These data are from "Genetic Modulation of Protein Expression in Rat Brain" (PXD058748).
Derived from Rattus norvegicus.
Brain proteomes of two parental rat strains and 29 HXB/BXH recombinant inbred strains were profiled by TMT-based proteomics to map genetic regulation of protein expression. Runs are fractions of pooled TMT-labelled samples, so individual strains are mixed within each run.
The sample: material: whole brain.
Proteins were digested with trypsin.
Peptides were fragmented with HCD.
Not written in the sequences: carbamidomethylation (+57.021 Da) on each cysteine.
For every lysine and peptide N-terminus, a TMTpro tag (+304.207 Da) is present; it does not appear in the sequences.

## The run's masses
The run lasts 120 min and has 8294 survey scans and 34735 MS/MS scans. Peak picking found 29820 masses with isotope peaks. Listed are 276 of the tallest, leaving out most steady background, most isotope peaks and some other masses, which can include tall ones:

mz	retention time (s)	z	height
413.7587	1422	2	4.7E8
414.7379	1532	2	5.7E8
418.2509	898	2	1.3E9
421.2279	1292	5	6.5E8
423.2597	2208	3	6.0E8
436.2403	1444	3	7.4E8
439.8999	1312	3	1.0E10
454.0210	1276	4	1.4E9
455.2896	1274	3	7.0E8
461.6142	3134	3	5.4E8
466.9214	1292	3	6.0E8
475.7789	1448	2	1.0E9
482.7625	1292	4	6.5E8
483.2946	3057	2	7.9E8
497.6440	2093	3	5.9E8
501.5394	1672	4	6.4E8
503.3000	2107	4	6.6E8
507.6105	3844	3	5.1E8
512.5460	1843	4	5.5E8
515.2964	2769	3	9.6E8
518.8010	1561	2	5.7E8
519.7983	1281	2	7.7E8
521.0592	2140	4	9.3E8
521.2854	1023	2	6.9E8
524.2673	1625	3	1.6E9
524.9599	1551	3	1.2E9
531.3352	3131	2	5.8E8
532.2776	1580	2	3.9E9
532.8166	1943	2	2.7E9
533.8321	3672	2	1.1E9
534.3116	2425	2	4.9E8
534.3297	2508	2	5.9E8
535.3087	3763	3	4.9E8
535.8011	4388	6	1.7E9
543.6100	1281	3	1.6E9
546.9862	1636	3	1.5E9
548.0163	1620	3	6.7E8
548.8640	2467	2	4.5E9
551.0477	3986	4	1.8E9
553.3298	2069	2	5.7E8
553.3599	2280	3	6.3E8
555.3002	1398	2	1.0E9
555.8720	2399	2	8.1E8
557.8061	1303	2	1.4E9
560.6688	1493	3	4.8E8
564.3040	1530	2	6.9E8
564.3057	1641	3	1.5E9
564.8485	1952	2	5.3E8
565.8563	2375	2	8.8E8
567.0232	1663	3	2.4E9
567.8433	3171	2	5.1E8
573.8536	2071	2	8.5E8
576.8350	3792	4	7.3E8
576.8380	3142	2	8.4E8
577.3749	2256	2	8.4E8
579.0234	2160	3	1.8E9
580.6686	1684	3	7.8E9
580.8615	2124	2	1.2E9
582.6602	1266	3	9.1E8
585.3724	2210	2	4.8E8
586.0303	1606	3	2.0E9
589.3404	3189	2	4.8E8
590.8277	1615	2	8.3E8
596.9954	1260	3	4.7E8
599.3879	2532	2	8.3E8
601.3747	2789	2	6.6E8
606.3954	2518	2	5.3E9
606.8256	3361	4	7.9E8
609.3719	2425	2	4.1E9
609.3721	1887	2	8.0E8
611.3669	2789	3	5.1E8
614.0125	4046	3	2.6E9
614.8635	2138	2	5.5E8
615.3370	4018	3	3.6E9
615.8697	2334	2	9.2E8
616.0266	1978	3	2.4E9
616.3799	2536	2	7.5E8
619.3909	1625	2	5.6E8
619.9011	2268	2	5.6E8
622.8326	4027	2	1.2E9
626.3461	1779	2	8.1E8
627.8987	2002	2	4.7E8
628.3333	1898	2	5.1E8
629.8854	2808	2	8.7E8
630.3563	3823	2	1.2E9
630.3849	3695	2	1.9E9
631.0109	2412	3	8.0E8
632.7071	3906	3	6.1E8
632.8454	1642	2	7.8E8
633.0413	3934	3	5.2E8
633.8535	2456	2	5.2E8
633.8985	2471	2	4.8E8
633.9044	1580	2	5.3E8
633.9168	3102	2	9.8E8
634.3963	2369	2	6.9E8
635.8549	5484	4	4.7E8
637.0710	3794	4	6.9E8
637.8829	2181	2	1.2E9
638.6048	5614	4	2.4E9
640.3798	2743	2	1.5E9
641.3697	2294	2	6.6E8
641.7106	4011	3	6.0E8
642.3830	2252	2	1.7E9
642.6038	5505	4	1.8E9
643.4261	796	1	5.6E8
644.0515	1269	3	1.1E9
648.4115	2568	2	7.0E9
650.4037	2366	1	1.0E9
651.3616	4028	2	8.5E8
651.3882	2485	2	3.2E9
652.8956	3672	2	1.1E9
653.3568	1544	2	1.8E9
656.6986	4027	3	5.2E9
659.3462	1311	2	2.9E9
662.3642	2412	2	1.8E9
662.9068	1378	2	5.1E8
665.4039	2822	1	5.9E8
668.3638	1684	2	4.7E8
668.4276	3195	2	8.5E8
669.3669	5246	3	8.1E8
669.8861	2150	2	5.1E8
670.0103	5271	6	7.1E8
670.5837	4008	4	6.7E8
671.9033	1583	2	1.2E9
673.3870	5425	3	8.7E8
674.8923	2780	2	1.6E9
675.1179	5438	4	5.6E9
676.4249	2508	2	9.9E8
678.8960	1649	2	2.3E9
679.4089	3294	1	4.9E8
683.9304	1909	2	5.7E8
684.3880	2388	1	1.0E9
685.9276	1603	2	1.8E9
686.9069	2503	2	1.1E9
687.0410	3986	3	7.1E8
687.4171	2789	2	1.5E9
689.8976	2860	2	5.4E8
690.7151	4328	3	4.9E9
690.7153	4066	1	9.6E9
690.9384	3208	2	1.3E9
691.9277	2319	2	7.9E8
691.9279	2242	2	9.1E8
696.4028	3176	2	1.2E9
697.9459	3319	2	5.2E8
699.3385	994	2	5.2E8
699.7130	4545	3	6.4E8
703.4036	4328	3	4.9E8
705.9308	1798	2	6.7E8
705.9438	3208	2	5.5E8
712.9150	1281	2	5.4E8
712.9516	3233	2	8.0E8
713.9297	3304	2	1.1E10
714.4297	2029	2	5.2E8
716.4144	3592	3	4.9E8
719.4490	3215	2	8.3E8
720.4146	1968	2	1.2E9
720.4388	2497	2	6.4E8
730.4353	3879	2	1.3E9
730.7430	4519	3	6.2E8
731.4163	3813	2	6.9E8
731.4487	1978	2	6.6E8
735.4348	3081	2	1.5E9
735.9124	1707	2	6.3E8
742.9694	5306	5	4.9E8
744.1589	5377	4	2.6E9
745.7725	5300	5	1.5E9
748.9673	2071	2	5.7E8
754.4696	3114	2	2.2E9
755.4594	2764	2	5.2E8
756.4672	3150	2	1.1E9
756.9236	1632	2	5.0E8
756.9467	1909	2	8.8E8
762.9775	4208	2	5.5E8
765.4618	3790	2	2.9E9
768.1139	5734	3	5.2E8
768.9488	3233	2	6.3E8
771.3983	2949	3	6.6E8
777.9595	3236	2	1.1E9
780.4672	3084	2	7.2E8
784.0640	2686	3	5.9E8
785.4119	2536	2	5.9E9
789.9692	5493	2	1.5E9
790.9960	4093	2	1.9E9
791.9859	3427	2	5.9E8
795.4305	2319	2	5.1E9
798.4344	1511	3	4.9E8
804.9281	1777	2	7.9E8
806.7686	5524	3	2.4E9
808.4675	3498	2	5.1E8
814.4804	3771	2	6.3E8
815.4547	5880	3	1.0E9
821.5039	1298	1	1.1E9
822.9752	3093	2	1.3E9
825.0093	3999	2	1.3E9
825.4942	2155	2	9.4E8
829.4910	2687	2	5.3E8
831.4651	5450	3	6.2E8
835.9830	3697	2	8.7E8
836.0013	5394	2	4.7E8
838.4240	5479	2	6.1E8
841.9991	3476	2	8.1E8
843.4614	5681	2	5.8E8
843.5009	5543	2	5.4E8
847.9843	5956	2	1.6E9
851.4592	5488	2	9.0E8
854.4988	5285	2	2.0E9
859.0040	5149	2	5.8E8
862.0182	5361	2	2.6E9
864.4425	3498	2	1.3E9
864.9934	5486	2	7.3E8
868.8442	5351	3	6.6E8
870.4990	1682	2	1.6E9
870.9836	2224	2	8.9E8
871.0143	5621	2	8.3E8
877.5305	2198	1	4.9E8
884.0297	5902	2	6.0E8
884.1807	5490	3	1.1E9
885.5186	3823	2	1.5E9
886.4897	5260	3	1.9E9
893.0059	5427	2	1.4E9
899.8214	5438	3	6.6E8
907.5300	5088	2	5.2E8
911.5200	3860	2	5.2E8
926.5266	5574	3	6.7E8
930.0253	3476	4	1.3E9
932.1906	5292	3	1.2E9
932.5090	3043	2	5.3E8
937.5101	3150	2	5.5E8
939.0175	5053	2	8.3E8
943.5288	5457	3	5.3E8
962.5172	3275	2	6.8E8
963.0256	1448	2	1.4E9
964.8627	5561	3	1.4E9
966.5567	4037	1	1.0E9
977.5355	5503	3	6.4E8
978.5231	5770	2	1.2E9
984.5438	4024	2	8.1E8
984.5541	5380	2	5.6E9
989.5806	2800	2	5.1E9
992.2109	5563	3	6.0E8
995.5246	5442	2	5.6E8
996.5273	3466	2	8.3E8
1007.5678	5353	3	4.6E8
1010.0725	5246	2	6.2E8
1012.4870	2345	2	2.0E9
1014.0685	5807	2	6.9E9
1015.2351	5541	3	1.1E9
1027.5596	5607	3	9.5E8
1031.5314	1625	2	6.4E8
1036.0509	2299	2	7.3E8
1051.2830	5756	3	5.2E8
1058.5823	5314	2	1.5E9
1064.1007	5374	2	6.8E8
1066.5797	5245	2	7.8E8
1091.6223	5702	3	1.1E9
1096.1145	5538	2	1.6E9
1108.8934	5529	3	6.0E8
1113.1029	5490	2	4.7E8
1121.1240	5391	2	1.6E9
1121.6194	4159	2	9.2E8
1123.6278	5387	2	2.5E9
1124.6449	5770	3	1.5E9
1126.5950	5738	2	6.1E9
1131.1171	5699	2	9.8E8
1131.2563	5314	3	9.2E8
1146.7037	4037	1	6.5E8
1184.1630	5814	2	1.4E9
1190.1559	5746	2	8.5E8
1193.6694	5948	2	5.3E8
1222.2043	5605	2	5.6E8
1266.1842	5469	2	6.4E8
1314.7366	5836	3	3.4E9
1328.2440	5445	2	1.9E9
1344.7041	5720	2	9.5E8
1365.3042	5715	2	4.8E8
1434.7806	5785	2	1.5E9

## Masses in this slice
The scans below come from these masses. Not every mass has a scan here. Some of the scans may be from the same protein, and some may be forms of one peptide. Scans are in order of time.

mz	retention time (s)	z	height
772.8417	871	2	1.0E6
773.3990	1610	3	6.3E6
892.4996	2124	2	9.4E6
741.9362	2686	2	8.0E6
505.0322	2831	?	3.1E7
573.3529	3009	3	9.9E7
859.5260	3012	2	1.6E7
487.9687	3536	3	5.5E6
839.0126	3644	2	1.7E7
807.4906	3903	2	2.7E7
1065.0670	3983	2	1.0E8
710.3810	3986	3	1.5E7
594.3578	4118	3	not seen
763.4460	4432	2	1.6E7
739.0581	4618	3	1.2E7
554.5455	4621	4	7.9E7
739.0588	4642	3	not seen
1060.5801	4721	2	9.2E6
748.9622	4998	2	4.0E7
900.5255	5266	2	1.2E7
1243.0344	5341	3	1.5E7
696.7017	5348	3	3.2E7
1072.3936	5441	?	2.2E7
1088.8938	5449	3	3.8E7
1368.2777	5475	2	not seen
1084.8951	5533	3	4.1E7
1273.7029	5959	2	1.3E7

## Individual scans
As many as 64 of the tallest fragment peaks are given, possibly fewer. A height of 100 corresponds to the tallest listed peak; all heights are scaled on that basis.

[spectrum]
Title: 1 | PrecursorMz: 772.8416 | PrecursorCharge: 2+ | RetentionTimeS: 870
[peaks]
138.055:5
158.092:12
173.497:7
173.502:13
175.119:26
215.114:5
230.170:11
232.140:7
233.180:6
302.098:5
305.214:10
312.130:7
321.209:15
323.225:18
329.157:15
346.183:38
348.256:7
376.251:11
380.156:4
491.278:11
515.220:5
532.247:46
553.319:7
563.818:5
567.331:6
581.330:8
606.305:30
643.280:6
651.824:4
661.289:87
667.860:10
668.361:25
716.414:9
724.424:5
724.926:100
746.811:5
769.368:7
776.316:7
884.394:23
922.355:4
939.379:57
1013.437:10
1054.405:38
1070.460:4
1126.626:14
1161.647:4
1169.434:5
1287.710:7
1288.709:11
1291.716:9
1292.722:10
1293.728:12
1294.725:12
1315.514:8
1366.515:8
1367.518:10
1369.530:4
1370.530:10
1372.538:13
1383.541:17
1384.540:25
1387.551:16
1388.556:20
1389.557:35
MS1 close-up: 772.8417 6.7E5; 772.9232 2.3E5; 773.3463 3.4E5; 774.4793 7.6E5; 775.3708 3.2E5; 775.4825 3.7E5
Peaks accounted for: 175.119: y1, 232.140: y2, 346.183: y3, 532.247: y5, 661.289: y6, 776.316: y7, 939.379: y8, 1054.405: y9, 1169.434: y10, 376.251: b1, 491.278: b2, 606.305: b3, 769.368: b4, 884.394: b5, 1013.437: b6, 1070.460: b7, 158.092: y1-NH3, 215.114: y2-NH3, 329.157: y3-NH3, 515.220: y5-NH3, 643.280: y6-H2O, 922.355: y8-NH3, 348.256: a1, 302.098: int DEG, 305.214: cleaved tag
Shortlist:
1. ADDYDEGENGR (confident)

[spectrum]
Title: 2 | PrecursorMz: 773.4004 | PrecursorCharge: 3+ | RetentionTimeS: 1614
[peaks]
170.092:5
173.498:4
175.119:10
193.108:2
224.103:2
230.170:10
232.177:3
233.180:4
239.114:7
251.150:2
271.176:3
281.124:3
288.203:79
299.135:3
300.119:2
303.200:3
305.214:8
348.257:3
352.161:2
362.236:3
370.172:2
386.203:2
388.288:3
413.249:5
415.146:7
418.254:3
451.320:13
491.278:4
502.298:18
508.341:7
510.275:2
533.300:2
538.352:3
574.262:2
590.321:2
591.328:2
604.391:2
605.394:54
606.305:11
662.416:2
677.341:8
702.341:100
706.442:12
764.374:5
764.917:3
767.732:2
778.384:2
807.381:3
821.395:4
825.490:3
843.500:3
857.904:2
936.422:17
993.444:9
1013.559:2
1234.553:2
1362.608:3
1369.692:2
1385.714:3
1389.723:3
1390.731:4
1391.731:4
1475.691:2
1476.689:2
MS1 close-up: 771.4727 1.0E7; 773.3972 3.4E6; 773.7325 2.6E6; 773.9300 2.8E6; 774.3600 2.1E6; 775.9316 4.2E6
Peaks accounted for: 451.320: y1, 508.341: y2, 605.394: y3, 303.200: y3(2+), 706.442: y4, 843.500: y5, 362.236: b1, 491.278: b2, 606.305: b3, 677.341: b4, 764.374: b5, 821.395: b6, 936.422: b7, 993.444: b8, 1234.553: b11, 1362.608: b12, 1475.691: b13, 825.490: y5-H2O, 413.249: y5-H2O(2+), 767.732: p-NH3(3+), 299.135: int GPGS, 370.172: int PGSQ, 386.203: int GSQL, 305.214: cleaved tag, 1476.689: b13 M+1
Shortlist:
1. GEDASGDGPGSQLHTPGK (confident)

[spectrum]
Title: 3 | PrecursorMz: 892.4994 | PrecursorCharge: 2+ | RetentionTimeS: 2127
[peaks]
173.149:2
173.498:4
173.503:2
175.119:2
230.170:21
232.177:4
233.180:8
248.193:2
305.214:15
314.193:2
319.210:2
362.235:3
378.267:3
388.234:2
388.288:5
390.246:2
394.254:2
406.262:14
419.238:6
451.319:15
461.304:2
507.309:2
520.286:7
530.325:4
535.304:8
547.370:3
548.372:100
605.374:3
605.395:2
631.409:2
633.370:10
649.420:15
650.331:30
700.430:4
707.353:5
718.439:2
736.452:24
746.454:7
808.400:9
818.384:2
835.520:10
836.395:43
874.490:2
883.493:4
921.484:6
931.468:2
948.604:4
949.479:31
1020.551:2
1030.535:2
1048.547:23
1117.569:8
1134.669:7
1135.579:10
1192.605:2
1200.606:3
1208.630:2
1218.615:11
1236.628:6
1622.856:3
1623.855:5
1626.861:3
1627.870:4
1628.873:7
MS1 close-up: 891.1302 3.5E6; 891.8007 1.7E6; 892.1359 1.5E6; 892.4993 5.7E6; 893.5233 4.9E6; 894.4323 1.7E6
Peaks accounted for: 451.319: y1, 548.372: y2, 649.420: y3, 736.452: y4, 835.520: y5, 948.604: y6, 1134.669: y8, 406.262: b1, 535.304: b2, 650.331: b3, 707.353: b4, 836.395: b5, 949.479: b6, 1048.547: b7, 1135.579: b8, 1236.628: b9, 631.409: y3-H2O, 718.439: y4-H2O, 530.325: y7-H2O(2+), 818.384: b5-H2O, 931.468: b6-H2O, 1030.535: b7-H2O, 1117.569: b8-H2O, 1218.615: b9-H2O, 378.267: a1, 507.309: a2, 808.400: a5, 921.484: a6, 1020.551: a7, 1208.630: a9, 883.493: p-H2O(2+), 305.214: cleaved tag
Shortlist:
1. TEDGEIVSTPK (confident)

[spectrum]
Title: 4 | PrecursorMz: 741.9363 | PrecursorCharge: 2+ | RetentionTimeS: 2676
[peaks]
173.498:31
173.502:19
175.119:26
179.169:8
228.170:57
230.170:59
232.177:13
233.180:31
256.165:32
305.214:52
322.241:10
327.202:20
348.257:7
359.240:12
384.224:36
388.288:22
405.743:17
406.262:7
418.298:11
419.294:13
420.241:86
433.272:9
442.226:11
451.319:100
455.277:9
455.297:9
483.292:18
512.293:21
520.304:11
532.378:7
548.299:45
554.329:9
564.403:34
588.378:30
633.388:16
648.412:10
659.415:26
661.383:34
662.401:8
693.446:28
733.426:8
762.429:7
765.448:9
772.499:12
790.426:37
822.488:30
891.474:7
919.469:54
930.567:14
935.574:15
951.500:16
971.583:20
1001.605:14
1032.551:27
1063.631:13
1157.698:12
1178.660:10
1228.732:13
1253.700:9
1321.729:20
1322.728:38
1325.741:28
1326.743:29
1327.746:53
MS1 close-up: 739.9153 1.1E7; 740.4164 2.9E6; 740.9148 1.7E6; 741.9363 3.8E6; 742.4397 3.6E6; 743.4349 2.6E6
Peaks accounted for: 451.319: y1, 564.403: y2, 693.446: y3, 822.488: y4, 935.574: y5, 1063.631: y6, 420.241: b1, 548.299: b2, 661.383: b3, 790.426: b4, 919.469: b5, 1032.551: b6, 520.304: a2, 633.388: a3, 762.429: a4, 891.474: a5, 733.426: p-NH3(2+), 305.214: cleaved tag
Shortlist:
1. DQIEELK (confident)

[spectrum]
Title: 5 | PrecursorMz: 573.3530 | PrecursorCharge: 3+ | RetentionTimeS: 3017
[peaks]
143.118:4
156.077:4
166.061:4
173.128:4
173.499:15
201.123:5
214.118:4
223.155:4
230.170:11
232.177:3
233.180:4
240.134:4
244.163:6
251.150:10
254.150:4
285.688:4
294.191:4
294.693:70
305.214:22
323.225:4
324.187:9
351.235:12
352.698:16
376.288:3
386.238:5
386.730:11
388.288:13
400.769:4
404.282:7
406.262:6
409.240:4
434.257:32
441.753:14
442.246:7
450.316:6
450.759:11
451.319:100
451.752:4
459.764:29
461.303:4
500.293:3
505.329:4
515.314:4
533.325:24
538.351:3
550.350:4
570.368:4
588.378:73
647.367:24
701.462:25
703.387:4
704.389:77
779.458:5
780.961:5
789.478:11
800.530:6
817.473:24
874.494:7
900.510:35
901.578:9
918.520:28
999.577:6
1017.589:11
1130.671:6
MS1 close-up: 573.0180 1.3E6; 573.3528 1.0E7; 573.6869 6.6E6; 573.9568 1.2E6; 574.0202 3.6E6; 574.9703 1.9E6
Peaks accounted for: 451.319: y1, 588.378: y2, 294.693: y2(2+), 701.462: y3, 351.235: y3(2+), 800.530: y4, 400.769: y4(2+), 901.578: y5, 434.257: b1, 533.325: b2, 647.367: b3, 704.389: b4, 817.473: b5, 918.520: b6, 1017.589: b7, 1130.671: b8, 570.368: y2-H2O, 515.314: b2-H2O, 900.510: b6-H2O, 999.577: b7-H2O, 406.262: a1, 505.329: a2, 789.478: a5, 173.128: int TV-CO, 201.123: int TV, 214.118: int VN, 223.155: int LH-CO, 251.150: int LH, 305.214: cleaved tag
Shortlist:
1. EVNGITVLHK (confident)

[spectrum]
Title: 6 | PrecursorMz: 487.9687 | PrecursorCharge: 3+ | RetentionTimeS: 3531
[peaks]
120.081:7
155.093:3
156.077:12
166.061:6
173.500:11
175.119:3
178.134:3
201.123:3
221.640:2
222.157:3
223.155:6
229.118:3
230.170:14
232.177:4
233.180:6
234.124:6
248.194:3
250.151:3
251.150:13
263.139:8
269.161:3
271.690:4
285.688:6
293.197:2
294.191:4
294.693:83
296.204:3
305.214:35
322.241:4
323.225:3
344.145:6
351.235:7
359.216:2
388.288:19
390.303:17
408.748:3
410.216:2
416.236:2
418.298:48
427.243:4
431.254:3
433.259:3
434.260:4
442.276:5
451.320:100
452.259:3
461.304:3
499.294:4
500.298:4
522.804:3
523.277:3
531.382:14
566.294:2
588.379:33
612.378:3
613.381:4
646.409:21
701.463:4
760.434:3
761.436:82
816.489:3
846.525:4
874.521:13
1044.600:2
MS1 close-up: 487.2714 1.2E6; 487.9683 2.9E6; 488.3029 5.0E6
Peaks accounted for: 451.320: y1, 588.379: y2, 294.693: y2(2+), 701.463: y3, 351.235: y3(2+), 816.489: y4, 408.748: y4(2+), 1044.600: y6, 522.804: y6(2+), 418.298: b1, 531.382: b2, 646.409: b3, 761.436: b4, 874.521: b5, 390.303: a1, 846.525: a5, 201.123: int LD-CO, 223.155: int LH-CO, 229.118: int LD, 251.150: int LH, 344.145: int LDD, 305.214: cleaved tag
Shortlist:
1. ILDDLHK (confident)

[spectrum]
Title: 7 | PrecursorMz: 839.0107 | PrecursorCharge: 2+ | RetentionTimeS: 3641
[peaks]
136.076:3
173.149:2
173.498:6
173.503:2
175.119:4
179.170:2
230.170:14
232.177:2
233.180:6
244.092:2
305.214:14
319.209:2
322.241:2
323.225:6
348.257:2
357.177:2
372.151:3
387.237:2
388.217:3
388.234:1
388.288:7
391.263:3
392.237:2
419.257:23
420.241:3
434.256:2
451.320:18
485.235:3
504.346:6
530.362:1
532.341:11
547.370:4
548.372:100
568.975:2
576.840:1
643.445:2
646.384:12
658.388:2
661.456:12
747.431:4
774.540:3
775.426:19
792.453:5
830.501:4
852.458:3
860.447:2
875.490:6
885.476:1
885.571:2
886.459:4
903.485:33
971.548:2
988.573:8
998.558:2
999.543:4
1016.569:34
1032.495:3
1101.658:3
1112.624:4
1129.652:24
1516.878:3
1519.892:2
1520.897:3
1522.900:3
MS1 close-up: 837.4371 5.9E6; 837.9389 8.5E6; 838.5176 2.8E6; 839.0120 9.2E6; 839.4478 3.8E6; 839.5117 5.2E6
Peaks accounted for: 451.320: y1, 548.372: y2, 661.456: y3, 774.540: y4, 419.257: b1, 532.341: b2, 646.384: b3, 775.426: b4, 903.485: b5, 1016.569: b6, 1129.652: b7, 530.362: y2-H2O, 643.445: y3-H2O, 885.571: y5-NH3, 885.476: b5-H2O, 886.459: b5-NH3, 998.558: b6-H2O, 999.543: b6-NH3, 1112.624: b7-NH3, 391.263: a1, 504.346: a2, 747.431: a4, 875.490: a5, 988.573: a6, 1101.658: a7, 830.501: p-NH3(2+), 244.092: int NE, 357.177: int LNE, 372.151: int NEQ, 485.235: int LNEQ, 305.214: cleaved tag
Shortlist:
1. NLNEQLLPK (confident)

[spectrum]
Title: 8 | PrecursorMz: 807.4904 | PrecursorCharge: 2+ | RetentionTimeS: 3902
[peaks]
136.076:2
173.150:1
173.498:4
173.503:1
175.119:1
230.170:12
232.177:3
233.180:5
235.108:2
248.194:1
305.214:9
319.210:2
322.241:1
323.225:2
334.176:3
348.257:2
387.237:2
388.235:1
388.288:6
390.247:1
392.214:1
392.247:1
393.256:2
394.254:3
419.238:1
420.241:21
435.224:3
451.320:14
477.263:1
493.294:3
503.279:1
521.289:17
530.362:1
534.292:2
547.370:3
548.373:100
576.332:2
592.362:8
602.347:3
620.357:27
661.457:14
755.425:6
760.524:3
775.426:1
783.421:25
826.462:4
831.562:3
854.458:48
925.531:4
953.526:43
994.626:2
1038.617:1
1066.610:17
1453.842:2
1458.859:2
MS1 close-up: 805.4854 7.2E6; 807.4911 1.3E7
Peaks accounted for: 451.320: y1, 548.373: y2, 661.457: y3, 760.524: y4, 831.562: y5, 994.626: y6, 420.241: b1, 521.289: b2, 620.357: b3, 783.421: b4, 854.458: b5, 953.526: b6, 1066.610: b7, 530.362: y2-H2O, 503.279: b2-H2O, 602.347: b3-H2O, 392.247: a1, 493.294: a2, 592.362: a3, 755.425: a4, 826.462: a5, 925.531: a6, 1038.617: a7, 235.108: int YA, 334.176: int VYA, 435.224: int TVYA, 136.076: imm Y, 305.214: cleaved tag
Shortlist:
1. DTVYAVIPK (confident)

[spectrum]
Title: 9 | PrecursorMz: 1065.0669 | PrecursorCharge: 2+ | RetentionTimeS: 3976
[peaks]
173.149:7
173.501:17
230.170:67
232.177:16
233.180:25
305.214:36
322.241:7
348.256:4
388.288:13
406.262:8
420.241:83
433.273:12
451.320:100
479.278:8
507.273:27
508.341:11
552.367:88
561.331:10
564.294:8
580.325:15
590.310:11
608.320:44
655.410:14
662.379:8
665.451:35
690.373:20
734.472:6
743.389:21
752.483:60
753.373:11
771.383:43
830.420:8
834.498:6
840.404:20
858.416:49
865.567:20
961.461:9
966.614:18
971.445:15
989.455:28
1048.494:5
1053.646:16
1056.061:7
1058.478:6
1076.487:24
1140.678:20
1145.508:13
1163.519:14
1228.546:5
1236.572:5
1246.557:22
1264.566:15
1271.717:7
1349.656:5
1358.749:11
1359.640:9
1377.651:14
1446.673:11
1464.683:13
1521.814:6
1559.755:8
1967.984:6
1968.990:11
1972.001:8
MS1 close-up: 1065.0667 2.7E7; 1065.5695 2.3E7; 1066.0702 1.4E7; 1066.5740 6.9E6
Peaks accounted for: 451.320: y1, 552.367: y2, 665.451: y3, 752.483: y4, 865.567: y5, 966.614: y6, 1053.646: y7, 1140.678: y8, 1271.717: y9, 1358.749: y10, 1521.814: y11, 420.241: b1, 507.273: b2, 608.320: b3, 771.383: b4, 858.416: b5, 989.455: b6, 1076.487: b7, 1163.519: b8, 1264.566: b9, 1377.651: b10, 1464.683: b11, 734.472: y4-H2O, 590.310: b3-H2O, 753.373: b4-H2O, 840.404: b5-H2O, 971.445: b6-H2O, 1058.478: b7-H2O, 1145.508: b8-H2O, 1246.557: b9-H2O, 1359.640: b10-H2O, 1446.673: b11-H2O, 1559.755: b12-H2O, 479.278: a2, 580.325: a3, 743.389: a4, 830.420: a5, 961.461: a6, 1048.494: a7, 1236.572: a9, 1349.656: a10, 1056.061: p-H2O(2+), 305.214: cleaved tag
Shortlist:
1. DSTYSMSSTLSLTK (confident)

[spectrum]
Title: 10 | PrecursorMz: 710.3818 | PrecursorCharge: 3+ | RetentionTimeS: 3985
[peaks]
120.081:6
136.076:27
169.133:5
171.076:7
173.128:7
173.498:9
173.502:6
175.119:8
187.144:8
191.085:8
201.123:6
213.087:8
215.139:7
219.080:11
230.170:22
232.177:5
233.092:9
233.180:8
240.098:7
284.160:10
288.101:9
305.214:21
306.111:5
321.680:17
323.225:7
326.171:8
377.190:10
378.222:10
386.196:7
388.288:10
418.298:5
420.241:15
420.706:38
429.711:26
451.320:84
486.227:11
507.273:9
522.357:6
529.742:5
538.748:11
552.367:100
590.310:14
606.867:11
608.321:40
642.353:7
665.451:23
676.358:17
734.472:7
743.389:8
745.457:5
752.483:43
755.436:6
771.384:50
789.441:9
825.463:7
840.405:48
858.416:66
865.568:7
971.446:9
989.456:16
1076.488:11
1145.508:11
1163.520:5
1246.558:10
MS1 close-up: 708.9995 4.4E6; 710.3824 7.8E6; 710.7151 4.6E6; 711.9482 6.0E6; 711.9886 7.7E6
The same neutral mass as scan 9, at another charge and at about the same time. Recurring here: that scan's b6, b7, b8, y1, y2, y3, y4 and y5.
Peaks accounted for: 451.320: y1, 552.367: y2, 665.451: y3, 752.483: y4, 865.568: y5, 420.241: b1, 507.273: b2, 608.321: b3, 771.384: b4, 858.416: b5, 989.456: b6, 1076.488: b7, 1163.520: b8, 734.472: y4-H2O, 590.310: b3-H2O, 840.405: b5-H2O, 971.446: b6-H2O, 1145.508: b8-H2O, 1246.558: b9-H2O, 743.389: a4, 173.128: int LS-CO, 187.144: int TL-CO, 191.085: int SM-CO, 201.123: int LS, 215.139: int TL, 219.080: int SM, 288.101: int SMS-H2O, 306.111: int SMS, 136.076: imm Y, 305.214: cleaved tag
Shortlist:
1. DSTYSMSSTLSLTK (confident)

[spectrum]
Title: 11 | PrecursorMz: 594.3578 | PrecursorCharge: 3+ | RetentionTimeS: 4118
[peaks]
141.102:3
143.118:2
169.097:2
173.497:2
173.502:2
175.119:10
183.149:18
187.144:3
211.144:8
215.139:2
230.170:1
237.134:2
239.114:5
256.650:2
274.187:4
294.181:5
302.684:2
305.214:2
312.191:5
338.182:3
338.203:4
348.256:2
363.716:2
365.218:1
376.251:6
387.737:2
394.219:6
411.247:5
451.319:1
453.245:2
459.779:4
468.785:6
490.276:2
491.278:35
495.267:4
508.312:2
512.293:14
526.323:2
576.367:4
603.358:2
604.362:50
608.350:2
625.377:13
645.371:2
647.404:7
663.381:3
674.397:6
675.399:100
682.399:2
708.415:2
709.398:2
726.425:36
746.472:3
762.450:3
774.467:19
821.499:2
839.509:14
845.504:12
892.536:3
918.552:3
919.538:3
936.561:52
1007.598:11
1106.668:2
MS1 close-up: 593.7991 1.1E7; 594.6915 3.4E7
Peaks accounted for: 175.119: y1, 274.187: y2, 411.247: y3, 512.293: y4, 256.650: y4(2+), 625.377: y5, 726.425: y6, 363.716: y6(2+), 839.509: y7, 936.561: y8, 468.785: y8(2+), 1007.598: y9, 1106.668: y10, 376.251: b1, 491.278: b2, 604.362: b3, 675.399: b4, 774.467: b5, 845.504: b6, 394.219: y3-NH3, 495.267: y4-NH3, 608.350: y5-NH3, 708.415: y6-H2O, 709.398: y6-NH3, 821.499: y7-H2O, 918.552: y8-H2O, 919.538: y8-NH3, 459.779: y8-H2O(2+), 348.256: a1, 576.367: a3, 647.404: a4, 746.472: a5, 141.102: int AP-CO, 169.097: int AP, 183.149: int PL-CO, 187.144: int LT-CO, 211.144: int PL, 215.139: int LT, 237.134: int HV, 239.114: int TH, 294.181: int PLT-H2O, 312.191: int PLT, 338.182: int THV, 453.245: int TITH, 526.323: int PLTIT, 663.381: int PLTITH, 305.214: cleaved tag
Shortlist:
1. ADLAVAPLTITHVR (confident)

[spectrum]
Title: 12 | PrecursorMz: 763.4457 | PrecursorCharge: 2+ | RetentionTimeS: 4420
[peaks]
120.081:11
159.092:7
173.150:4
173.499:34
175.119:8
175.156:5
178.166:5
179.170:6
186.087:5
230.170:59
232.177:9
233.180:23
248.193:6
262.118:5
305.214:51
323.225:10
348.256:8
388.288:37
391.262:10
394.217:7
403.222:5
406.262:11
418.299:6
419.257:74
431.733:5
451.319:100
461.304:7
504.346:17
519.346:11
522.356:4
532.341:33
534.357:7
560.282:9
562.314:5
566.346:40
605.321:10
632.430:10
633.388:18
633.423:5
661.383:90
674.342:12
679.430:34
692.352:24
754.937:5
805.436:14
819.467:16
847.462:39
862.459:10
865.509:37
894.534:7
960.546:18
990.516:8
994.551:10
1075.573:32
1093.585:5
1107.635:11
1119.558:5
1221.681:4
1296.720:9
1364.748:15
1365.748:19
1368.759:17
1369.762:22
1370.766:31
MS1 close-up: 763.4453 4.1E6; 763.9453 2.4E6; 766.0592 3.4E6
Peaks accounted for: 451.319: y1, 566.346: y2, 679.430: y3, 865.509: y4, 994.551: y5, 1107.635: y6, 419.257: b1, 532.341: b2, 661.383: b3, 847.462: b4, 960.546: b5, 1075.573: b6, 391.262: a1, 504.346: a2, 633.388: a3, 819.467: a4, 754.937: p-NH3(2+), 159.092: imm W, 305.214: cleaved tag
Shortlist:
1. NLEWLDK (confident)

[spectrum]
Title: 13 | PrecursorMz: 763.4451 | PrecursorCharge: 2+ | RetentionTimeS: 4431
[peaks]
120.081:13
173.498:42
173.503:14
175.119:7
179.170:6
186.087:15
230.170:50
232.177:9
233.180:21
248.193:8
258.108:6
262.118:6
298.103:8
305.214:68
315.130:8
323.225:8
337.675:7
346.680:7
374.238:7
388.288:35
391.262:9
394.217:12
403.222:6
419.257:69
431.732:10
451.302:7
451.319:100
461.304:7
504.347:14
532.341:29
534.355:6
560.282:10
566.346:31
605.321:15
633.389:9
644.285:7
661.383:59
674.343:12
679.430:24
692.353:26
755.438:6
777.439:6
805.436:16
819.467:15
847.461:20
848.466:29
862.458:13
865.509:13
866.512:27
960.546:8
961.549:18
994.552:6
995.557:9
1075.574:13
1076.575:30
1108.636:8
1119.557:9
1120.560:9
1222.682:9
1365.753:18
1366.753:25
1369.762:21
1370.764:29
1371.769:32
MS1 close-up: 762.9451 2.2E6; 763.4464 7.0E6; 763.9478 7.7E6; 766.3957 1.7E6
Same precursor as scan 12 and at about the same time. Shared peaks include that scan's b4, b5, b6, y1, y2, y3, y4 and y5.
Peaks accounted for: 451.319: y1, 566.346: y2, 679.430: y3, 865.509: y4, 994.552: y5, 419.257: b1, 532.341: b2, 661.383: b3, 847.461: b4, 960.546: b5, 1075.574: b6, 391.262: a1, 504.347: a2, 633.389: a3, 819.467: a4, 305.214: cleaved tag
Shortlist:
1. NLEWLDK (confident)

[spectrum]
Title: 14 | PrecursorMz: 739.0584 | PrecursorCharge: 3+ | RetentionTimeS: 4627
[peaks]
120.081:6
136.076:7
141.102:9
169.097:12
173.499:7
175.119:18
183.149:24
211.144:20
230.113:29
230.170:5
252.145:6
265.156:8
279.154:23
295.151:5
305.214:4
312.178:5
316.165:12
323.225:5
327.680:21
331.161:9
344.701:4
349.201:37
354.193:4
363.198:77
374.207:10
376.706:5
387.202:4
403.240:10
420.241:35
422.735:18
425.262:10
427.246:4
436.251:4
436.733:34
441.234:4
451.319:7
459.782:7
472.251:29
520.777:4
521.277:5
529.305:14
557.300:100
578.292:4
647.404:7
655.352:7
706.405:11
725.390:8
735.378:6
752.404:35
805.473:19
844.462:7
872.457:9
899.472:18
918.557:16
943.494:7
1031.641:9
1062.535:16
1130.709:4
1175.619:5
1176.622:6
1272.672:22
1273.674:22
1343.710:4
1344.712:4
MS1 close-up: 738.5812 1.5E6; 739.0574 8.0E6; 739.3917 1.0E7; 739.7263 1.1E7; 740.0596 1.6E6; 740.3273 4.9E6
Peaks accounted for: 175.119: y1, 312.178: y2, 425.262: y3, 655.352: y5, 752.404: y6, 376.706: y6(2+), 899.472: y7, 1062.535: y8, 1175.619: y9, 1272.672: y10, 1343.710: y11, 521.277: y13(3+), 420.241: b1, 557.300: b2, 279.154: b2(2+), 327.680: b3(2+), 725.390: b4, 363.198: b4(2+), 872.457: b5, 436.733: b5(2+), 943.494: b6, 472.251: b6(2+), 520.777: b7(2+), 295.151: y2-NH3, 735.378: y6-NH3, 441.234: y7-H2O(2+), 354.193: b4-H2O(2+), 529.305: a2, 844.462: a5, 141.102: int PA-CO, 169.097: int PA, 183.149: int PL-CO, 211.144: int PL, 316.165: int PAF, 374.207: int PLY, 387.202: int PAFA, 578.292: int PTELH, 120.081: imm F, 136.076: imm Y, 305.214: cleaved tag, 1176.622: y9 M+1, 1273.674: y10 M+1, 1344.712: y11 M+1
Shortlist:
1. DHPAFAPLYFPTELHR (confident)

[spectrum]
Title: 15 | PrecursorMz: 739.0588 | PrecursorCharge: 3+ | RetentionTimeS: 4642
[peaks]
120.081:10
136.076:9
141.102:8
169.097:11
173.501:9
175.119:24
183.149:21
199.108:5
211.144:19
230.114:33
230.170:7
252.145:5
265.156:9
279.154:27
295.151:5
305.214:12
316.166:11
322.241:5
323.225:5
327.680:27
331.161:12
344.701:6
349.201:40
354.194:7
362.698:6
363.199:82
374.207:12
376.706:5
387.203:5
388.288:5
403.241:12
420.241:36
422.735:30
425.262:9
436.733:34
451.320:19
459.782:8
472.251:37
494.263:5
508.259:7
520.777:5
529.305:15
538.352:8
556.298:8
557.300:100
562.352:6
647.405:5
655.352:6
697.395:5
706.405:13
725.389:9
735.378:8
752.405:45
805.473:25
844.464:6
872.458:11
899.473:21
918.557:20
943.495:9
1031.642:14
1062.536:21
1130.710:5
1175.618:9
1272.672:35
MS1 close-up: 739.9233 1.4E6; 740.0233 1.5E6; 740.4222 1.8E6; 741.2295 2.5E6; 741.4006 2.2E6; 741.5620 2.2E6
Same precursor as scan 14 and at about the same time. Recurring here: that scan's y3, y5, y6, y6(2+), y7, y8, y9 and y10.
Peaks accounted for: 175.119: y1, 425.262: y3, 655.352: y5, 752.405: y6, 376.706: y6(2+), 899.473: y7, 1062.536: y8, 1175.618: y9, 1272.672: y10, 420.241: b1, 557.300: b2, 279.154: b2(2+), 327.680: b3(2+), 725.389: b4, 363.199: b4(2+), 872.458: b5, 436.733: b5(2+), 943.495: b6, 472.251: b6(2+), 520.777: b7(2+), 295.151: y2-NH3, 735.378: y6-NH3, 354.194: b4-H2O(2+), 529.305: a2, 697.395: a4, 844.464: a5, 141.102: int PA-CO, 169.097: int PA, 183.149: int PL-CO, 199.108: int PT, 211.144: int PL, 316.166: int PAF, 374.207: int PLY, 387.203: int PAFA, 120.081: imm F, 136.076: imm Y, 305.214: cleaved tag
Shortlist:
1. DHPAFAPLYFPTELHR (confident)

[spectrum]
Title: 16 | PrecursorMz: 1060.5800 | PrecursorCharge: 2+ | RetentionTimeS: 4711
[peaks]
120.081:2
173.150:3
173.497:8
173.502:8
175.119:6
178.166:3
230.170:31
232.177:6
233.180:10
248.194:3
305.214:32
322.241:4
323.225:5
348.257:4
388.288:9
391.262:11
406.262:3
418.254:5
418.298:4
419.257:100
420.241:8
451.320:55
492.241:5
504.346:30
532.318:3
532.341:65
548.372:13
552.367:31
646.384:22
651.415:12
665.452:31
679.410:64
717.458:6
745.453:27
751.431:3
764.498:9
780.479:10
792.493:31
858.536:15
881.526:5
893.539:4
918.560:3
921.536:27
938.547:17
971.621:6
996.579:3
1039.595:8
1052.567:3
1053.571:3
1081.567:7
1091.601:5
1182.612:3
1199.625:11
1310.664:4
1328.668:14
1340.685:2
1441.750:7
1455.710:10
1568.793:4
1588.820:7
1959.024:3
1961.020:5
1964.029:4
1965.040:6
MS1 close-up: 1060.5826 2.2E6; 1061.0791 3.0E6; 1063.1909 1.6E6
Peaks accounted for: 451.320: y1, 552.367: y2, 665.452: y3, 780.479: y4, 881.526: y5, 938.547: y6, 1039.595: y7, 1199.625: y8, 1328.668: y9, 1441.750: y10, 1588.820: y11, 419.257: b1, 532.341: b2, 679.410: b3, 792.493: b4, 921.536: b5, 1081.567: b6, 1182.612: b7, 1340.685: b9, 1455.710: b10, 1568.793: b11, 1310.664: y9-H2O, 391.262: a1, 504.346: a2, 651.415: a3, 764.498: a4, 893.539: a5, 1053.571: a6, 120.081: imm F, 305.214: cleaved tag
Shortlist:
1. NIFIECTGTDLTK (confident)

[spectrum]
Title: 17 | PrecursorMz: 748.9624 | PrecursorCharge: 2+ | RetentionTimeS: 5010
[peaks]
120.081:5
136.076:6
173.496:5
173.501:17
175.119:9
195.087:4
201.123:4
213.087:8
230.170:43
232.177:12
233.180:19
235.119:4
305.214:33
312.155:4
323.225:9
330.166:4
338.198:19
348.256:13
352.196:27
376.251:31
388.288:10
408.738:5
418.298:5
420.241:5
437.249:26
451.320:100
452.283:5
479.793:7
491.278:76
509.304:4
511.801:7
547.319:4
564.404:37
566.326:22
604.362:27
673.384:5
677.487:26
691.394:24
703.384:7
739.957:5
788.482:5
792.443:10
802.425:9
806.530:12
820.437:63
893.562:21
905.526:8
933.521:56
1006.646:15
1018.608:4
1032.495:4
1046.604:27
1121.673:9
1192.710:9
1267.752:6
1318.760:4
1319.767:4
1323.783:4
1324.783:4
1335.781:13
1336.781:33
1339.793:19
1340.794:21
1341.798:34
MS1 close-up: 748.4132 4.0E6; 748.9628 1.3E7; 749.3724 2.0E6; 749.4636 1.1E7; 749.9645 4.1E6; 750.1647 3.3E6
Peaks accounted for: 451.320: y1, 564.404: y2, 677.487: y3, 806.530: y4, 893.562: y5, 1006.646: y6, 1121.673: y7, 376.251: b1, 491.278: b2, 604.362: b3, 691.394: b4, 820.437: b5, 933.521: b6, 1046.604: b7, 673.384: b4-H2O, 802.425: b5-H2O, 348.256: a1, 792.443: a5, 905.526: a6, 1018.608: a7, 739.957: p-H2O(2+), 201.123: int LS, 312.155: int LSE-H2O, 330.166: int LSE, 305.214: cleaved tag
Shortlist:
1. ADLSELLK (fairly confident)
2. ADISEILK (doubtful)
The I/L forms fit the peaks equally well.

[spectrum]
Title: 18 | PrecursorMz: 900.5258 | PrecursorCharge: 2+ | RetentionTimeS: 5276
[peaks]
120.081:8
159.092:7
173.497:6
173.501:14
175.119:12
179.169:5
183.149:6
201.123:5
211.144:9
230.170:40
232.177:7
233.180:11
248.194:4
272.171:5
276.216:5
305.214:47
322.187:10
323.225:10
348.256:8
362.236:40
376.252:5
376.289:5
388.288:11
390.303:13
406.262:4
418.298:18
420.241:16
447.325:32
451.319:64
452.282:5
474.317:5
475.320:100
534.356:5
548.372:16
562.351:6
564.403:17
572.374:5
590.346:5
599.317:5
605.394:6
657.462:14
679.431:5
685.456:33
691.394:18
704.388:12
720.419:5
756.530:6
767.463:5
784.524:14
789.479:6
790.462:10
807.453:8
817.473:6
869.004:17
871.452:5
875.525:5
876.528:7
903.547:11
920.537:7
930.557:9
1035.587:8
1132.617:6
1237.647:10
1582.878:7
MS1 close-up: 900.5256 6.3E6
Peaks accounted for: 451.319: y1, 564.403: y2, 679.431: y3, 418.298: b1, 475.320: b2, 562.351: b3, 691.394: b4, 790.462: b5, 903.547: b6, 390.303: a1, 447.325: a2, 534.356: a3, 305.214: cleaved tag
Shortlist:
1. LGSEVLMSDLK (confident)

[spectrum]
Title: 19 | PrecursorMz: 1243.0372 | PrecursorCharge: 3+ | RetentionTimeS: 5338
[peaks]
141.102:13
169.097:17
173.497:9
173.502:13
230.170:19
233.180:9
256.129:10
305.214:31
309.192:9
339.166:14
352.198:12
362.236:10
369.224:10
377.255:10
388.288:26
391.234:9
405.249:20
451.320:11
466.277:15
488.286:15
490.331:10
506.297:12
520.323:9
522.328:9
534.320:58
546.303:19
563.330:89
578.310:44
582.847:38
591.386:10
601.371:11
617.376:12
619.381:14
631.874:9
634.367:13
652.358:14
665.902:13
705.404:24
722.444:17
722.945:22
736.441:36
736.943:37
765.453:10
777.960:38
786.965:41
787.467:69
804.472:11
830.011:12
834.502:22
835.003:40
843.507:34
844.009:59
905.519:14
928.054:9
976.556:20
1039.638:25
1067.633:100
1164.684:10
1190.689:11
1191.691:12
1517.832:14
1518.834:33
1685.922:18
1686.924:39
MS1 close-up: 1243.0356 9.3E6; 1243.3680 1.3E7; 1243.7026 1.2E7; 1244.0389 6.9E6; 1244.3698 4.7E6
Peaks accounted for: 369.224: y3, 466.277: y4, 563.330: y5, 634.367: y6, 705.404: y7, 804.472: y8, 905.519: y9, 976.556: y10, 1190.689: y12, 1517.832: y15, 1685.922: y17, 362.236: b1, 578.310: b3, 1067.633: b5, 534.320: b5(2+), 1164.684: b6, 582.847: b6(2+), 736.441: b9(2+), 786.965: b10(2+), 843.507: b11(2+), 352.198: y3-NH3, 546.303: y5-NH3, 777.960: b10-H2O(2+), 834.502: b11-H2O(2+), 1039.638: a5, 141.102: int PA-CO, 169.097: int PA, 256.129: int PAS, 405.249: int PPPL, 490.331: int GK, 506.297: int PPPLT, 522.328: int PPLTL, 619.381: int PPPLTL, 305.214: cleaved tag, 736.943: b9(2+) M+1, 787.467: b10(2+) M+1, 835.003: b11-H2O(2+) M+1, 844.009: b11(2+) M+1, 1191.691: y12 M+1
Shortlist:
1. GTDGKPPPLTLPASTPAPTETLATVAAPPPPR (confident)

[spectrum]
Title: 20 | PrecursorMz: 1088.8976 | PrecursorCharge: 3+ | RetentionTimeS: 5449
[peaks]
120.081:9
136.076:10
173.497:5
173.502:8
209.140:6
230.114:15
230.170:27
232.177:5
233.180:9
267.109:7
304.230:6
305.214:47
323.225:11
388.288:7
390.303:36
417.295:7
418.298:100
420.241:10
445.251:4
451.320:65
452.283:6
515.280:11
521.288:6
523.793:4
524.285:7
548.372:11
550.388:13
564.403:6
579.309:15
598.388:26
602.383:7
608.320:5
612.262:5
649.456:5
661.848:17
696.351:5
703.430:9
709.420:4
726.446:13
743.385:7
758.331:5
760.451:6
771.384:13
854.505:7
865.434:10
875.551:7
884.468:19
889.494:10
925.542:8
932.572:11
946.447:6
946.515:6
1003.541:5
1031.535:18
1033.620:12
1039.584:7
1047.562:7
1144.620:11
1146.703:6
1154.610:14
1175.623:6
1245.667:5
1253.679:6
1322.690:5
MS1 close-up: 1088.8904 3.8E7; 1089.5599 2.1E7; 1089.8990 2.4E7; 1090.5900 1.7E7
Peaks accounted for: 451.320: y1, 598.388: y2, 726.446: y3, 854.505: y4, 925.542: y5, 1039.584: y6, 1154.610: y7, 1253.679: y8, 418.298: b1, 602.383: b3, 703.430: b4, 760.451: b5, 889.494: b6, 946.515: b7, 1047.562: b8, 1175.623: b9, 1322.690: b10, 709.420: y3-NH3, 390.303: a1, 230.114: int TQ, 267.109: int EH, 120.081: imm F, 136.076: imm Y, 305.214: cleaved tag
Shortlist:
1. LPSTGEGTQFYLFEHVDNAQQFK (confident)

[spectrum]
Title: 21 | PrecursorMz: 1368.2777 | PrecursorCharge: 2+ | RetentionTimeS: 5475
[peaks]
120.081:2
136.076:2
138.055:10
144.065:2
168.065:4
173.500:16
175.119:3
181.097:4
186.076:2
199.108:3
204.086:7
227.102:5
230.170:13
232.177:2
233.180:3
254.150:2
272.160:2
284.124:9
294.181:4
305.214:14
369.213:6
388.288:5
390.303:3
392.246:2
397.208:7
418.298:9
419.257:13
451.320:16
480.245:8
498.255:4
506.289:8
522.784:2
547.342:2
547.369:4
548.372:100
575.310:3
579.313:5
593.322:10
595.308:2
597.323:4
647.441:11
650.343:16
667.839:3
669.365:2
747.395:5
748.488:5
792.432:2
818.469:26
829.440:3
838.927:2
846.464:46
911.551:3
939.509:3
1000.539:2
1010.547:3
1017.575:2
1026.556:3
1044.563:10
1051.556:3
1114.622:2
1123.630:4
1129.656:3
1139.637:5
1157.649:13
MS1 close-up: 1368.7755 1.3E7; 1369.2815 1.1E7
Peaks accounted for: 451.320: y1, 548.372: y2, 647.441: y3, 748.488: y4, 911.551: y5, 419.257: b1, 506.289: b2, 593.322: b3, 650.343: b4, 747.395: b5, 846.464: b6, 1044.563: b8, 1157.649: b9, 575.310: b3-H2O, 829.440: b6-NH3, 1026.556: b8-H2O, 1139.637: b9-H2O, 818.469: a6, 1129.656: a9, 181.097: int PT-H2O, 199.108: int PT, 227.102: int PE, 254.150: int GPV, 272.160: int GIT, 284.124: int PEG, 294.181: int PVP, 397.208: int LPEG, 498.255: int PEGIT, 595.308: int PTLPEG, 597.323: int PEGITV, 136.076: imm Y, 305.214: cleaved tag
Shortlist:
1. NSSGPVPTLPEGITVAYTVPK (confident)

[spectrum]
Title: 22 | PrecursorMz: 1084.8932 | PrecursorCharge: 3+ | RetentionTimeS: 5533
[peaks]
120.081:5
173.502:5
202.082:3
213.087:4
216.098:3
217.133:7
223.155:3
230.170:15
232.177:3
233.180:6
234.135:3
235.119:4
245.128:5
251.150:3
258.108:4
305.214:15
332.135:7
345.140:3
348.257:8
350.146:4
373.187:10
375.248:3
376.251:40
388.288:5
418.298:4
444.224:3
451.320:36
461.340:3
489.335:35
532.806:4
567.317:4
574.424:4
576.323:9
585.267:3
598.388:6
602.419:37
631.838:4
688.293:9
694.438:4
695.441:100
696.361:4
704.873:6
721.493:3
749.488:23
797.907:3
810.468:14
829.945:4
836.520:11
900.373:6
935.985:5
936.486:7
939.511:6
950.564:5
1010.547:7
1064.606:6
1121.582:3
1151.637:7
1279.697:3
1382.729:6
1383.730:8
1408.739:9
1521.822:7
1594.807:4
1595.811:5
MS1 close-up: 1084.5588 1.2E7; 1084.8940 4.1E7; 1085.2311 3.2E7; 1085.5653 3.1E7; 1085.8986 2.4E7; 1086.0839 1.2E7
Peaks accounted for: 451.320: y1, 598.388: y2, 695.441: y3, 810.468: y4, 939.511: y5, 1010.547: y6, 1382.729: y9, 1594.807: y11, 797.907: y11(2+), 376.251: b1, 489.335: b2, 602.419: b3, 749.488: b4, 836.520: b5, 950.564: b6, 1064.606: b7, 1151.637: b8, 1279.697: b9, 1408.739: b10, 1521.822: b11, 829.945: b12(2+), 935.985: b14(2+), 1121.582: y7-NH3, 348.257: a1, 461.340: a2, 574.424: a3, 721.493: a4, 202.082: int SN, 213.087: int PD, 216.098: int SQ, 217.133: int PF-CO, 223.155: int LH-CO, 235.119: int HP, 245.128: int PF, 251.150: int LH, 258.108: int QE, 345.140: int SQE, 350.146: int HPD, 373.187: int PFQ, 444.224: int PFQA, 585.267: int PDPFQ, 688.293: int PFQAED, 120.081: imm F, 305.214: cleaved tag, 936.486: b14(2+) M+1, 1383.730: y9 M+1, 1595.811: y11 M+1
Shortlist:
1. ALLFSNNSQELHPDPFQAEDPFK (confident)

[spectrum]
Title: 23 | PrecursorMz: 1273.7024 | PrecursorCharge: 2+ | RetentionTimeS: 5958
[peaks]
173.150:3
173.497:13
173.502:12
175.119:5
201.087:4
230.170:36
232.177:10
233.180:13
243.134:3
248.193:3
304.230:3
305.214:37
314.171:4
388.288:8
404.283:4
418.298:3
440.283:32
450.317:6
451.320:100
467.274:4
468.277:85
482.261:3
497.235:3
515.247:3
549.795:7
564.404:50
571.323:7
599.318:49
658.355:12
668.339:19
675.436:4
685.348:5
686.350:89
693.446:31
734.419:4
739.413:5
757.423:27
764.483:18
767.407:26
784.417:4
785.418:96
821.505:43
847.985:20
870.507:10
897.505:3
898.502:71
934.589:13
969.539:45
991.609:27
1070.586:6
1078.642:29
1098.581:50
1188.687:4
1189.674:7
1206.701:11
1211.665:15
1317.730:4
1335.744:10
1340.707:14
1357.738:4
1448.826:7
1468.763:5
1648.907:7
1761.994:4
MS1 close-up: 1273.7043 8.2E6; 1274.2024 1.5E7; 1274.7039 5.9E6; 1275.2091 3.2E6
Peaks accounted for: 451.320: y1, 564.404: y2, 693.446: y3, 764.483: y4, 821.505: y5, 934.589: y6, 991.609: y7, 1078.642: y8, 1206.701: y9, 1335.744: y10, 1448.826: y11, 1648.907: y13, 1761.994: y14, 468.277: b1, 599.318: b2, 686.350: b3, 785.418: b4, 898.502: b5, 969.539: b6, 1098.581: b7, 1211.665: b8, 1340.707: b9, 1468.763: b10, 675.436: y3-H2O, 1188.687: y9-H2O, 1189.674: y9-NH3, 1317.730: y10-H2O, 668.339: b3-H2O, 767.407: b4-H2O, 440.283: a1, 571.323: a2, 658.355: a3, 757.423: a4, 870.507: a5, 1070.586: a7, 201.087: int AE, 243.134: int EL, 314.171: int IAE, 305.214: cleaved tag
Shortlist:
1. YMSVIAELEQSGLGAELK (confident)

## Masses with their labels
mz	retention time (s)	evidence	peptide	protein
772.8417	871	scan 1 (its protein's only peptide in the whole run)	ADDYDEGENGR	Pcdh19 (rests on one peptide)
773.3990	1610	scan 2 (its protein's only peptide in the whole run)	GEDASGDGPGSQLHTPGK	Numa1 (rests on one peptide)
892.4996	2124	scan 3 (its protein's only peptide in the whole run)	TEDGEIVSTPK	Nup160 (rests on one peptide)
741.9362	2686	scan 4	DQIEELK	Evi5l
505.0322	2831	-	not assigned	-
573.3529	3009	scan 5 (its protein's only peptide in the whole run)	EVNGITVLHK	Mpp3 (rests on one peptide)
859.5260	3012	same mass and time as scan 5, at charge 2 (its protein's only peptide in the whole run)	EVNGITVLHK	Mpp3 (rests on one peptide)
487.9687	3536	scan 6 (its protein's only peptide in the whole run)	ILDDLHK	Sanbr (rests on one peptide)
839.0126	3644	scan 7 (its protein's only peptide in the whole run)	NLNEQLLPK	Nckap1l (rests on one peptide)
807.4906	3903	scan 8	DTVYAVIPK	Atpaf1
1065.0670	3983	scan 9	DSTYSMSSTLSLTK	Ig kappa chain C region, B allele (P01835)
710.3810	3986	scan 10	DSTYSMSSTLSLTK	Ig kappa chain C region, B allele (P01835)
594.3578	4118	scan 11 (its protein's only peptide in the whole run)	ADLAVAPLTITHVR	Grik3 (rests on one peptide)
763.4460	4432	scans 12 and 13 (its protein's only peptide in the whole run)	NLEWLDK	Vps25 (rests on one peptide)
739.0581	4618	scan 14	DHPAFAPLYFPTELHR	Hmox2
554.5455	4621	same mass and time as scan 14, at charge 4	DHPAFAPLYFPTELHR	Hmox2
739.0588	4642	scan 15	DHPAFAPLYFPTELHR	Hmox2
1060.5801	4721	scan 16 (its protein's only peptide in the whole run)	NIFIECTGTDLTK	Farsb (rests on one peptide)
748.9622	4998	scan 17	ADLSELLK	Hmox2
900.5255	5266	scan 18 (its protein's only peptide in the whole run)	LGSEVLMSDLK	Slitrk1 (rests on one peptide)
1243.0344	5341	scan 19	GTDGKPPPLTLPASTPAPTETLATVAAPPPPR	Prrc2a
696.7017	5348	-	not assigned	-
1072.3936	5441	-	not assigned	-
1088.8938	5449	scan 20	LPSTGEGTQFYLFEHVDNAQQFK	Hmox2
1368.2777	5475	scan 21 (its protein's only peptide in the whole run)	NSSGPVPTLPEGITVAYTVPK	Uba5 (rests on one peptide)
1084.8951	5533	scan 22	ALLFSNNSQELHPDPFQAEDPFK	Eps15l1
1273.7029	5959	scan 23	YMSVIAELEQSGLGAELK	Atpaf1

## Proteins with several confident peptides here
- Scans 8 and 23: 2 peptides of ATP synthase mitochondrial F1 complex assembly factor 1 (Predicted), isoform CRA_a (Atpaf1, A6JZ48). These scans cover residues 193-201 and 323-340 of its 348 residues.
- Scans 14, 15, 17 and 20: 3 peptides of Heme oxygenase 2 (Hmox2, P23711). These scans cover residues 30-37, 89-104 and 176-198 of its 315 residues.